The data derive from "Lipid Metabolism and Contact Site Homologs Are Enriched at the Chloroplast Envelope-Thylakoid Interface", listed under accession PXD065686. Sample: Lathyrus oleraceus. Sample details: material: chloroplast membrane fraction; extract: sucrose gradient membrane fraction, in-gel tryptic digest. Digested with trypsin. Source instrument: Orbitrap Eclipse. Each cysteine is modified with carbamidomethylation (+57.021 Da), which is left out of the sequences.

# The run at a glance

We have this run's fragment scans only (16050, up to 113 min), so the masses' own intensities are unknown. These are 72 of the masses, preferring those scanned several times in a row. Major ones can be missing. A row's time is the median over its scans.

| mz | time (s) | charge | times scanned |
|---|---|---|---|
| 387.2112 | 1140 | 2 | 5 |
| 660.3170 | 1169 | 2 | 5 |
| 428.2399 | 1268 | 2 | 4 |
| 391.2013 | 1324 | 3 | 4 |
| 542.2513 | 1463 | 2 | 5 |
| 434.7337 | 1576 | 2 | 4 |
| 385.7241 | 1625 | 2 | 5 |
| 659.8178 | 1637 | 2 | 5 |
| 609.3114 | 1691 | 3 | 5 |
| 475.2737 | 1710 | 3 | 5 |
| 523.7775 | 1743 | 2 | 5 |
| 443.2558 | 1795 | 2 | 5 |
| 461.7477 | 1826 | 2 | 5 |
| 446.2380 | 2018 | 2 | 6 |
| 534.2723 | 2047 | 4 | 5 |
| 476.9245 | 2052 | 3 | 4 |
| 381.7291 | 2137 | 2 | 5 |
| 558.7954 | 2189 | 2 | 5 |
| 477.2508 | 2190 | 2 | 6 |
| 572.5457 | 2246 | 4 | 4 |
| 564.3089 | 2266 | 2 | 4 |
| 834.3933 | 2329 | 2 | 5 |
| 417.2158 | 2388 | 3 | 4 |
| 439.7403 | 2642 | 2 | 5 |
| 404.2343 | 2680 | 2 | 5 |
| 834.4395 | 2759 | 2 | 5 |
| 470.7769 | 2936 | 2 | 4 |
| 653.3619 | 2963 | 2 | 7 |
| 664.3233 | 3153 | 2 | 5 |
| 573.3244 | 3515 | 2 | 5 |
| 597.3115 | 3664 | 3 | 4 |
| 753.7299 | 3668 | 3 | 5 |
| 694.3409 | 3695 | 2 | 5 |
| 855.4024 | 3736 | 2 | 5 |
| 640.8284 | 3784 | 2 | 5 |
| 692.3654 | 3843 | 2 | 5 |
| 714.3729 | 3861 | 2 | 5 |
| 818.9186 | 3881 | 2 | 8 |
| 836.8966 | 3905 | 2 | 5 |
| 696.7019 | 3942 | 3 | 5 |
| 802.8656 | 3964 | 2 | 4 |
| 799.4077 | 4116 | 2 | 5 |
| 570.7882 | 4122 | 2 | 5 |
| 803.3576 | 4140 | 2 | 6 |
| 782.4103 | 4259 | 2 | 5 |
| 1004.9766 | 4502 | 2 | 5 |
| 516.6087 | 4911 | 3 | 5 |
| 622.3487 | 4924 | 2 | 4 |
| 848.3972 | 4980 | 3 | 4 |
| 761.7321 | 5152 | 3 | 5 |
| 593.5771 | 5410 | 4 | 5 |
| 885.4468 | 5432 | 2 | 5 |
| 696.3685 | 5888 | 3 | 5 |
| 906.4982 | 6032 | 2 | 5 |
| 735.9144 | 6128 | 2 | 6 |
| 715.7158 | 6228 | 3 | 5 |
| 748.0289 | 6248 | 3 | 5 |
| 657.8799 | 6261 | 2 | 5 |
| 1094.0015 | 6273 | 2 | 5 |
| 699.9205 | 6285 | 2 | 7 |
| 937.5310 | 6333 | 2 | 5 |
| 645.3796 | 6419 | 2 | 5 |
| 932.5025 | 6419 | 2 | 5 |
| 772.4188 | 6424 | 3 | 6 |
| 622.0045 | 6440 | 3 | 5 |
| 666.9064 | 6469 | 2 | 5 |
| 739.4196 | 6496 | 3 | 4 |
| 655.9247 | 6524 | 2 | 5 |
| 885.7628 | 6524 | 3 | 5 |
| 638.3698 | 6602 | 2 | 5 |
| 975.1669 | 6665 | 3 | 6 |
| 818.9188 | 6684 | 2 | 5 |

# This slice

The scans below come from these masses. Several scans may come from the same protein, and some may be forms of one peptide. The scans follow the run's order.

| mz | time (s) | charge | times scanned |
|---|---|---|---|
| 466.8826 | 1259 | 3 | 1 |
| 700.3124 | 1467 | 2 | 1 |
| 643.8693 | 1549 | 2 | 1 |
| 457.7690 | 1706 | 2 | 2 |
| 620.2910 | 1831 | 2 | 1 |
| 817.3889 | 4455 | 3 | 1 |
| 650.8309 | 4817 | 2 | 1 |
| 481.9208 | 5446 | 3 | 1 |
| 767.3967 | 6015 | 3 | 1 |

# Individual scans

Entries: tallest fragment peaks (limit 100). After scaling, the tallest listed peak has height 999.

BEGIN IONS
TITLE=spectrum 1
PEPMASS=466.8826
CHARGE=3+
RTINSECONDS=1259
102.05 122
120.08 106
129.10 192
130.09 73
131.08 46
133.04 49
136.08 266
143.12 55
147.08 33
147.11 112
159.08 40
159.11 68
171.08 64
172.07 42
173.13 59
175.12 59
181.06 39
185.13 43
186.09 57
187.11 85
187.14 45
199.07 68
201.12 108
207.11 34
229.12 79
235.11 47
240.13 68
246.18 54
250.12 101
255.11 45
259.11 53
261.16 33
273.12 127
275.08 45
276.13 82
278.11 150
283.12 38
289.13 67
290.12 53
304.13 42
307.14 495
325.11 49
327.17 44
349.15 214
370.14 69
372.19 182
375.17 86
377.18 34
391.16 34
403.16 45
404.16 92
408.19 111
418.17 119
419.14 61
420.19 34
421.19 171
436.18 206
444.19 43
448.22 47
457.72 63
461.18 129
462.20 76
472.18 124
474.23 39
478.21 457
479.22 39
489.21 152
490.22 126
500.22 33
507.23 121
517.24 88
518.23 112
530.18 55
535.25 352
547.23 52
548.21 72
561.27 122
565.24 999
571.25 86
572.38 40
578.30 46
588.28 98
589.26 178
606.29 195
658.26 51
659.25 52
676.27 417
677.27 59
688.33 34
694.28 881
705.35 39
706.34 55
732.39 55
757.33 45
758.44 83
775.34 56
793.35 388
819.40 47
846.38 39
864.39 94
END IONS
Proposed peptide: VSANYAVESGNCK
Estimated probability: 0.99
Source protein: Outer envelope pore protein 24, chloroplastic (OEP24, O49929)
Peak annotations: 565.24 = y5, 694.28 = y6, 307.14 = y2, 478.21 = y4, 676.27 = y6-H2O, 793.35 = y7, 535.25 = b5, 136.08 = immonium Y, 349.15 = int ANY, 436.18 = int SANY, 606.29 = b6, 129.10 = y1-H2O, 372.19 = b4, 589.26 = b6-NH3, 421.19 = y3, 278.11 = int NY, 461.18 = y4-NH3, 273.12 = int SAN, 102.05 = immonium E, 518.23 = b5-NH3, 147.11 = y1, 201.12 = int VE-CO, 250.12 = int NY-CO, 588.28 = b6-H2O, 864.39 = y8, 404.16 = y3-NH3, 517.24 = b5-H2O, 571.25 = y10++, 187.11 = b2, 229.12 = int VE, 130.09 = y1-NH3, 548.21 = y5-NH3, 159.11 = a2, 240.13 = b3-H2O, 289.13 = y2-H2O, 186.09 = int AN, 775.34 = y7-H2O, 290.12 = y2-NH3, 259.11 = int SGN, 547.23 = y5-H2O, 133.04 = immonium C(cam), 235.11 = int YA, 448.22 = int NYAV, 131.08 = int SA-CO, 578.30 = a6, 255.11 = int SAN-H2O, 275.08 = int NC, 172.07 = int GN, 159.08 = int SA, 846.38 = y8-H2O, 705.35 = b7, 283.12 = y5++, 420.19 = int ANYA, 207.11 = int YA-CO, 688.33 = b7-NH3

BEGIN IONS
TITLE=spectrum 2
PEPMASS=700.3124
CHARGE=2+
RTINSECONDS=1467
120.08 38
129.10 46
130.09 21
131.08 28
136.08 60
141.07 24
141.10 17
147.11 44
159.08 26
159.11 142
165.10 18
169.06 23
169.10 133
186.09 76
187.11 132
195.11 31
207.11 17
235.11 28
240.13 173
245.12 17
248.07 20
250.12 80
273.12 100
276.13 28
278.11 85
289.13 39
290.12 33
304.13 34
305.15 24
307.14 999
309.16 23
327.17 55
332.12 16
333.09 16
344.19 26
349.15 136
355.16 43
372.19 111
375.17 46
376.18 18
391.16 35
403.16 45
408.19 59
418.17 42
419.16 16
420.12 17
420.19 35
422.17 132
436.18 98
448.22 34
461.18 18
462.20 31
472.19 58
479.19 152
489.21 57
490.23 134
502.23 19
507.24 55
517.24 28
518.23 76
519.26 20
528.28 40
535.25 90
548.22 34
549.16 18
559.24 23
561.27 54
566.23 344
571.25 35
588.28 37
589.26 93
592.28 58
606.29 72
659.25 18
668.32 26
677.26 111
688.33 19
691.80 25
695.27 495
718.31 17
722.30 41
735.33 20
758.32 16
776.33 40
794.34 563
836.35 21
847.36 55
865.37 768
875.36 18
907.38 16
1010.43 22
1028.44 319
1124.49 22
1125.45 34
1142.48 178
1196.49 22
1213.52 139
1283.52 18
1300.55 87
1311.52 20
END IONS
Against scan 1, this peptide measures about 0.98 Da heavier. The peaks in common include scan 1's b2, b4, b5, b6, y1 and y2. Moved by the same mass: scan 1's y3 to 422.17, y4 to 479.19, y5 to 566.23, y6 to 695.27, y7 to 794.34.
Proposed peptide: VSANYAVESGN[Deamidated]CK
Estimated probability: 0.99
Source protein: Outer envelope pore protein 24, chloroplastic (OEP24, O49929)
Peak annotations: 307.14 = y2, 865.37 = y8, 794.34 = y7, 695.27 = y6, 566.23 = y5, 1028.44 = y9, 1142.48 = y10, 240.13 = b3-H2O, 479.19 = y4, 159.11 = a2, 1213.52 = y11, 349.15 = int ANY, 169.10 = b2-H2O, 422.17 = y3, 187.11 = b2, 677.26 = y6-H2O, 372.19 = b4, 273.12 = int SAN, 436.18 = int SANY, 589.26 = b6-NH3, 535.25 = b5, 1300.55 = y12, 278.11 = int NY, 250.12 = int NY-CO, 186.09 = int AN, 518.23 = b5-NH3, 606.29 = b6, 136.08 = immonium Y, 847.36 = y8-H2O, 129.10 = y1-H2O, 147.11 = y1, 355.16 = b4-NH3, 776.33 = y7-H2O, 289.13 = y2-H2O, 588.28 = b6-H2O, 420.19 = int ANYA, 548.22 = y5-H2O, 448.22 = int NYAV, 1125.45 = y10-NH3, 290.12 = y2-NH3, 235.11 = int YA, 517.24 = b5-H2O, 131.08 = int SA-CO, 344.19 = a4, 159.08 = int SA, 691.80 = parent-NH3++, 141.07 = int SA-H2O, 1196.49 = y11-NH3, 1010.43 = y9-H2O, 130.09 = y1-NH3, 688.33 = b7-NH3, 1283.52 = y12-NH3, 461.18 = y4-H2O, 420.12 = int SGN[Deamidated]C, 207.11 = int YA-CO, 333.09 = int GN[Deamidated]C

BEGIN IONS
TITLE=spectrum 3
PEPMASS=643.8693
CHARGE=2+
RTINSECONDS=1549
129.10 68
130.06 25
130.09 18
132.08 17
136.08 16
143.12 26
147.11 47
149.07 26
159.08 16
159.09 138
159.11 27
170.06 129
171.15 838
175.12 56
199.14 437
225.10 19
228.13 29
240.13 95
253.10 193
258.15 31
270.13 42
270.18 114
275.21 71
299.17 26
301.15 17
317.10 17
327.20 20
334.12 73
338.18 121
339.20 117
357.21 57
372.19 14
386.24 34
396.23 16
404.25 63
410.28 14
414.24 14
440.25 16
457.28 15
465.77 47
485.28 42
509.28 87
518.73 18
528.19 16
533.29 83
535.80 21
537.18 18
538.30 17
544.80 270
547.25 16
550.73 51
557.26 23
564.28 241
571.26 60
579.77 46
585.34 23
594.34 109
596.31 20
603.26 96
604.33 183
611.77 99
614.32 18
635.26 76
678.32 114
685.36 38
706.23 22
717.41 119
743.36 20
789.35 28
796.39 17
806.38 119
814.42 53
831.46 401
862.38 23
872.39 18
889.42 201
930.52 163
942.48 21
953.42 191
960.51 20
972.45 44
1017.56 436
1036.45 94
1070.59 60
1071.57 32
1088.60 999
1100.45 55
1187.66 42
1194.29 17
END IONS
Proposed peptide: VVASVNLAEEKK
Estimated probability: 0.99
Source protein: Outer envelope pore protein 24, chloroplastic (OEP24, O49929)
Peak annotations: 1088.60 = y10, 171.15 = a2, 199.14 = b2, 1017.56 = y9, 831.46 = y7, 544.80 = y10++, 604.33 = y5, 930.52 = y8, 717.41 = y6, 339.20 = b4-H2O, 270.18 = b3, 594.34 = y11++, 240.13 = int EK-H2O, 509.28 = y9++, 533.29 = y4, 275.21 = y2, 129.10 = y1-H2O, 404.25 = y3, 1070.59 = y10-H2O, 357.21 = b4, 465.77 = y8++, 147.11 = y1, 1187.66 = y11, 386.24 = y3-H2O, 1071.57 = y10-NH3, 258.15 = int EK, 228.13 = int NL, 299.17 = int NLA, 585.34 = y11-H2O++, 535.80 = y10-H2O++, 327.20 = int VNL, 130.09 = y1-NH3, 301.15 = int SVN, 159.08 = int AS, 372.19 = int ASVN
Probably mixed in: WM[Oxidation]M[Oxidation]QNPEYR (2+, m/z 643.77): 175.12 = y1, 334.12 = b2, 338.18 = y2, 564.28 = y4, 678.32 = y5, 806.38 = y6, 953.42 = y7, 1100.45 = y8

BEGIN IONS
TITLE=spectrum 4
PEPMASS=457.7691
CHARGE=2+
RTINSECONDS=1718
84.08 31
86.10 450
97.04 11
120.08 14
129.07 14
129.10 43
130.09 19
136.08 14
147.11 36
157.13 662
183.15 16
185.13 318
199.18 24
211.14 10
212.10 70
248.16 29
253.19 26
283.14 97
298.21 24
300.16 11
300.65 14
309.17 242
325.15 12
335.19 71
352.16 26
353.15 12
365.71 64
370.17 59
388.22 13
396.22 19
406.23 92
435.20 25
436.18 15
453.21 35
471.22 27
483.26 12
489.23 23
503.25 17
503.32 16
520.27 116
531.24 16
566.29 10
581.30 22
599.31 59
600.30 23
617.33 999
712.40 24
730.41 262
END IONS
Proposed peptide: ALLPNASTK
Estimated probability: 0.99
Source protein: ATP-dependent Clp protease proteolytic subunit (KIW84_065795, A0A9D5AAQ2)
Peak annotations: 617.33 = y6, 157.13 = a2, 86.10 = immonium L/I, 185.13 = b2, 730.41 = y7, 309.17 = y6++, 520.27 = y5, 283.14 = int PNA, 406.23 = y4, 335.19 = y3, 212.10 = int PN, 365.71 = y7++, 599.31 = y6-H2O, 370.17 = int PNAS, 129.10 = y1-H2O, 147.11 = y1, 84.08 = immonium K-NH3, 248.16 = y2, 471.22 = int PNAST, 298.21 = b3, 712.40 = y7-H2O, 600.30 = y6-NH3, 396.22 = int LPNA, 130.09 = y1-NH3, 503.25 = y5-NH3, 183.15 = int LP-CO, 300.65 = y6-NH3++, 388.22 = y4-H2O, 300.16 = y6-H2O++, 211.14 = int LP

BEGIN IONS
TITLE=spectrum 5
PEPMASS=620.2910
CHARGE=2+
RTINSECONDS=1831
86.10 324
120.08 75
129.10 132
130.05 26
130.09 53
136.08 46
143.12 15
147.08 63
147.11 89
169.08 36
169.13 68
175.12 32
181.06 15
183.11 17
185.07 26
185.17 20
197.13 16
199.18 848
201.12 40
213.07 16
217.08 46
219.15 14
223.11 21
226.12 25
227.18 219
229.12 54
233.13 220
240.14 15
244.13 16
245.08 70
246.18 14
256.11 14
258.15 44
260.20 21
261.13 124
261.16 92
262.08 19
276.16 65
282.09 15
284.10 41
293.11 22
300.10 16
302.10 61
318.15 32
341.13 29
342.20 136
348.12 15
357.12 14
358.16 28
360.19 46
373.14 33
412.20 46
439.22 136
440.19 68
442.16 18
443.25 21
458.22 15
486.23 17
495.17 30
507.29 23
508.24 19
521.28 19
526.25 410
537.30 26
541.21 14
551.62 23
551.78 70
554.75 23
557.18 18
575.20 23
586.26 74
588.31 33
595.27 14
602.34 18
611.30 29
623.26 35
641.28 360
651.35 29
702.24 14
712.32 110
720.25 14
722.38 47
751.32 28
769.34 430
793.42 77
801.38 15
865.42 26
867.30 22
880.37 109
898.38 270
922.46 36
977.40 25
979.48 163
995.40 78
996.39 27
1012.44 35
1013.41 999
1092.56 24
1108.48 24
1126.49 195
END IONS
Proposed peptide: ILDEGAN[Deamidated]SYEK
Estimated probability: 0.99
Source protein: ATP-dependent Clp protease proteolytic subunit (KIW84_065795, A0A9D5AAQ2)
Peak annotations: 1013.41 = y9, 199.18 = a2, 769.34 = y7, 526.25 = y4, 641.28 = y5, 86.10 = immonium L/I, 898.38 = y8, 227.18 = b2, 1126.49 = y10, 342.20 = b3, 439.22 = y3, 129.10 = y1-H2O, 712.32 = y6, 880.37 = y8-H2O, 147.11 = y1, 995.40 = y9-H2O, 245.08 = int DE, 276.16 = y2, 302.10 = int DEG, 229.12 = int LD, 130.09 = y1-NH3, 136.08 = immonium Y, 217.08 = int DE-CO, 258.15 = y2-H2O, 201.12 = int LD-CO, 623.26 = y5-H2O, 373.14 = int DEGA, 495.17 = int N[Deamidated]SYE, 358.16 = int LDE, 751.32 = y7-H2O, 996.39 = y9-NH3, 1108.48 = y10-H2O, 554.75 = y10-H2O++, 293.11 = int YE, 508.24 = y4-H2O

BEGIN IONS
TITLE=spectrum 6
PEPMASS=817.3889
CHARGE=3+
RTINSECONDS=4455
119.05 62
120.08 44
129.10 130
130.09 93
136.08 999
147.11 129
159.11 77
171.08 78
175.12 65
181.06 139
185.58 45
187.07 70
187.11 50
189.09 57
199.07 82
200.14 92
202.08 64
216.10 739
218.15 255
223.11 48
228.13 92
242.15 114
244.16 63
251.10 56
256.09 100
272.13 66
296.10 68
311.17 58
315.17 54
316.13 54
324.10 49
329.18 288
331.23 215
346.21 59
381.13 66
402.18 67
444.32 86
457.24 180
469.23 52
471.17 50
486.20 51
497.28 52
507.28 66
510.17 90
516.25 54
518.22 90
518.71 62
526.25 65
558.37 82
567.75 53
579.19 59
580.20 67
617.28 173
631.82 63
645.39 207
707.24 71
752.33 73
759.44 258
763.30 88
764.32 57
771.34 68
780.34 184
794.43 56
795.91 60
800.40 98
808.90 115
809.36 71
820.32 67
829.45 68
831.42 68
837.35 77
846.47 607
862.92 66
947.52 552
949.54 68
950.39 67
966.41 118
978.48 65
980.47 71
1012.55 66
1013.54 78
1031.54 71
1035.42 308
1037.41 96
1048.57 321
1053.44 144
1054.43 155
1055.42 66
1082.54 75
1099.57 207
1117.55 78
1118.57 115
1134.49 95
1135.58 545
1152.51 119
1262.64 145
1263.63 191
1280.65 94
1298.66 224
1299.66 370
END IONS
Proposed peptide: SQLQCYGESVYSTTSNSNLLAK
Estimated probability: 0.99
Source protein: Uncharacterized protein (KIW84_040508, A0A9D5AN37)
Peak annotations: 136.08 = immonium Y, 216.10 = b2, 846.47 = y8, 947.52 = y9, 1135.58 = y11, 1048.57 = y10, 1035.42 = b9-H2O, 329.18 = b3, 759.44 = y7, 218.15 = y2, 1298.66 = y12, 331.23 = y3, 645.39 = y6, 780.34 = b6, 457.24 = b4, 617.28 = b5, 1053.44 = b9, 129.10 = y1-H2O, 147.11 = y1, 1152.51 = b10, 966.41 = b8, 1118.57 = y11-NH3, 242.15 = int QL, 1134.49 = b10-H2O, 1280.65 = y12-H2O, 130.09 = y1-NH3, 200.14 = y2-H2O, 228.13 = int NL, 510.17 = int CYGE, 763.30 = b6-NH3, 444.32 = y4, 558.37 = y5, 199.07 = b2-NH3, 171.08 = int ST-H2O, 837.35 = b7, 159.11 = int SV-CO, 1031.54 = y10-NH3, 809.36 = a7, 187.07 = int GE, 829.45 = y8-NH3, 296.10 = int CY-CO, 402.18 = int LQC, 820.32 = b7-NH3, 381.13 = int CYG, 202.08 = int SN, 311.17 = b3-H2O, 189.09 = int ST, 251.10 = int YS, 315.17 = int SNL, 187.11 = int SV, 324.10 = int CY, 223.11 = int YS-CO

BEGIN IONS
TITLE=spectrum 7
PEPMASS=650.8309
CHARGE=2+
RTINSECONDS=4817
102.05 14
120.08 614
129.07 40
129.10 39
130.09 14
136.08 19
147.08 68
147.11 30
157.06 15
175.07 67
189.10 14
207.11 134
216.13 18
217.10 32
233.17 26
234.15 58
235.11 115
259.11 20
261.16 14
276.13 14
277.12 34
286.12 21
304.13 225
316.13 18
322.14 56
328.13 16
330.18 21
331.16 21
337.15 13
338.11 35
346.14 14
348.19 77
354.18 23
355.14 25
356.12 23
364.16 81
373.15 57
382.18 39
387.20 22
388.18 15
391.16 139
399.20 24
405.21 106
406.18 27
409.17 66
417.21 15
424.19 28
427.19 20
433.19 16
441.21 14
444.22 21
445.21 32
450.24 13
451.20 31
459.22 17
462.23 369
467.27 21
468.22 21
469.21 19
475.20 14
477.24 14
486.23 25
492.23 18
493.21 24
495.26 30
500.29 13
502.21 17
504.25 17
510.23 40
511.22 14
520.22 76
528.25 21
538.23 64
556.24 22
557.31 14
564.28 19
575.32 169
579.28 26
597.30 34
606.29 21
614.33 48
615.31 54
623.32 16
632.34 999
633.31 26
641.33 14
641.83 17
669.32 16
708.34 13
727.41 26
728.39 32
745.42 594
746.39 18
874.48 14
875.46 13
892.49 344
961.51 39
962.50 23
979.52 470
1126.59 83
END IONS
Proposed peptide: SSFSFLGLGGNSK
Estimated probability: 0.99
Source protein: Uncharacterized protein (KIW84_040508, A0A9D5AN37)
Peak annotations: 632.34 = y7, 120.08 = immonium F, 745.42 = y8, 979.52 = y10, 462.23 = y5, 892.49 = y9, 304.13 = b3-H2O, 575.32 = y6, 391.16 = b4-H2O, 207.11 = int SF-CO, 235.11 = int SF, 405.21 = y4, 1126.59 = y11, 364.16 = int FSF-H2O, 348.19 = y3, 147.08 = a2, 175.07 = b2, 409.17 = b4, 538.23 = b5-H2O, 234.15 = y2, 322.14 = b3, 615.31 = y7-NH3, 614.33 = y7-H2O, 129.10 = y1-H2O, 382.18 = int FSF, 961.51 = y10-H2O, 728.39 = y8-NH3, 445.21 = y5-NH3, 217.10 = int SF-H2O, 147.11 = y1, 495.26 = int FSFL, 727.41 = y8-H2O, 233.17 = int FL-CO, 962.50 = y10-NH3, 387.20 = y4-H2O, 556.24 = b5, 528.25 = a5, 331.16 = y3-NH3, 444.22 = y5-H2O, 330.18 = y3-H2O, 469.21 = int SFSF, 316.13 = int GGNS, 216.13 = y2-H2O, 641.83 = parent-H2O++, 669.32 = b6, 157.06 = b2-H2O, 130.09 = y1-NH3, 874.48 = y9-H2O, 557.31 = y6-H2O, 641.33 = a6, 261.16 = int FL, 708.34 = b7-H2O, 875.46 = y9-NH3

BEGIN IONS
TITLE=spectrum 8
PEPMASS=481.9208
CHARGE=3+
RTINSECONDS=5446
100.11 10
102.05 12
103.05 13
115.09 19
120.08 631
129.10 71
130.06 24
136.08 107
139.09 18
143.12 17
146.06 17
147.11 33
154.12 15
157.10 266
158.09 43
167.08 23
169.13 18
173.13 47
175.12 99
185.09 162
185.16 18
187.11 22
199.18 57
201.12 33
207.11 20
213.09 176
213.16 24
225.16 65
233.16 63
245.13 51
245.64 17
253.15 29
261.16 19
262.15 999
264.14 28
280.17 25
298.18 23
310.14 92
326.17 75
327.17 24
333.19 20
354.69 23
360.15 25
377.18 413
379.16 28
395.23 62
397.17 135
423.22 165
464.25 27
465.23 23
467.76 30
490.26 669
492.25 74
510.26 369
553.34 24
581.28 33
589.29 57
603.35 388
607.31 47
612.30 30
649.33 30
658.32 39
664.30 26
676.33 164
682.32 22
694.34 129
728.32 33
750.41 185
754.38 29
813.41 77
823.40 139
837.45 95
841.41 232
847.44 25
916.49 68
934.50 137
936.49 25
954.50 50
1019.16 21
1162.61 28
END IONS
Proposed peptide: SPPDLPSFLLDSR
Estimated probability: 0.99
Source protein: ATP-dependent Clp protease proteolytic subunit (KIW84_065795, A0A9D5AAQ2)
Peak annotations: 262.15 = y2, 490.26 = y4, 120.08 = immonium F, 377.18 = y3, 603.35 = y5, 510.26 = b5, 157.10 = a2, 841.41 = b8, 750.41 = y6, 213.09 = int PD, 423.22 = int PPDL, 676.33 = b7-H2O, 185.09 = b2, 823.40 = b8-H2O, 934.50 = y8, 397.17 = b4, 694.34 = b7, 175.12 = y1, 837.45 = y7, 310.14 = int PPD, 813.41 = a8, 326.17 = int PDL, 492.25 = b5-H2O, 916.49 = y8-H2O, 233.16 = int FL-CO, 245.13 = y2-NH3, 954.50 = b9, 607.31 = b6, 158.09 = y1-NH3, 467.76 = y8++, 379.16 = b4-H2O, 1162.61 = y10, 264.14 = b3-H2O, 280.17 = int LPS-H2O, 360.15 = y3-NH3, 167.08 = b2-H2O, 298.18 = int LPS, 261.16 = int FL, 245.64 = y4++

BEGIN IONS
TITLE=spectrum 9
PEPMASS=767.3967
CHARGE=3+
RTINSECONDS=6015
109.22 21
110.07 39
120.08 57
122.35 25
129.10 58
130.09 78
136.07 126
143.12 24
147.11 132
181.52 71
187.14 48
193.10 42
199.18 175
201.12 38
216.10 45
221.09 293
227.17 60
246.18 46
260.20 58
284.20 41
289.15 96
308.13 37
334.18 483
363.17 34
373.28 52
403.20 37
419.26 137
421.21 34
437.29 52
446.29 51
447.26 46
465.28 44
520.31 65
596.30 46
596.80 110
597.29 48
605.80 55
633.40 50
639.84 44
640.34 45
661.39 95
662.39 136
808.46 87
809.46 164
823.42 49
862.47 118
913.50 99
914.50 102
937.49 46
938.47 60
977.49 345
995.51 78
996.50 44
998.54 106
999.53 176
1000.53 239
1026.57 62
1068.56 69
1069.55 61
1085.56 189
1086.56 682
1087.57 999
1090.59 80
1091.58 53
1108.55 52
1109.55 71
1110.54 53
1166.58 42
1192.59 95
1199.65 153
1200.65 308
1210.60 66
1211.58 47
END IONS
Proposed peptide: no peptide assigned
Several fragments fit a peptide of similar m/z: IITHPNFNGNTLDNDIM[Oxidation]LIK (3+, m/z 767.06): 147.11 = y1, 227.17 = b2, 260.20 = y2, 373.28 = y3, 465.28 = b4, 520.31 = y4, 633.40 = y5, 862.47 = y7, 937.49 = b8, 977.49 = y8, 1108.55 = b10

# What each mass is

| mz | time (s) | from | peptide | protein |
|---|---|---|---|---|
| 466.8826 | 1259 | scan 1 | VSANYAVESGNCK | OEP24 |
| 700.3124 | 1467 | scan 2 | VSANYAVESGN[Deamidated]CK | OEP24 |
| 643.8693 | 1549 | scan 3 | VVASVNLAEEKK | OEP24 |
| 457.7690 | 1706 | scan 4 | ALLPNASTK | ATP-dependent Clp protease proteolytic subunit (A0A9D5AAQ2) |
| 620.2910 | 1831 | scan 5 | ILDEGAN[Deamidated]SYEK | ATP-dependent Clp protease proteolytic subunit (A0A9D5AAQ2) |
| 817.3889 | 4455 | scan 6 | SQLQCYGESVYSTTSNSNLLAK | Uncharacterized protein (A0A9D5AN37) |
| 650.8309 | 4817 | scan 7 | SSFSFLGLGGNSK | Uncharacterized protein (A0A9D5AN37) |
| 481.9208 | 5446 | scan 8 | SPPDLPSFLLDSR | ATP-dependent Clp protease proteolytic subunit (A0A9D5AAQ2) |
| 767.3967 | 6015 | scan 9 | unknown | - |

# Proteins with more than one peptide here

- Scans 1, 2 and 3: 2 peptides of Outer envelope pore protein 24, chloroplastic (OEP24, O49929). These scans cover residues 111-123 and 188-199 of its 213 residues.
- Scans 4, 5 and 8: 3 peptides of ATP-dependent Clp protease proteolytic subunit (KIW84_065795, A0A9D5AAQ2). These scans cover residues 148-160, 254-262 and 331-341 of its 368 residues.
- Scans 6 and 7: 2 peptides of Uncharacterized protein (KIW84_040508, A0A9D5AN37). These scans cover residues 133-154 and 302-314 of its 457 residues.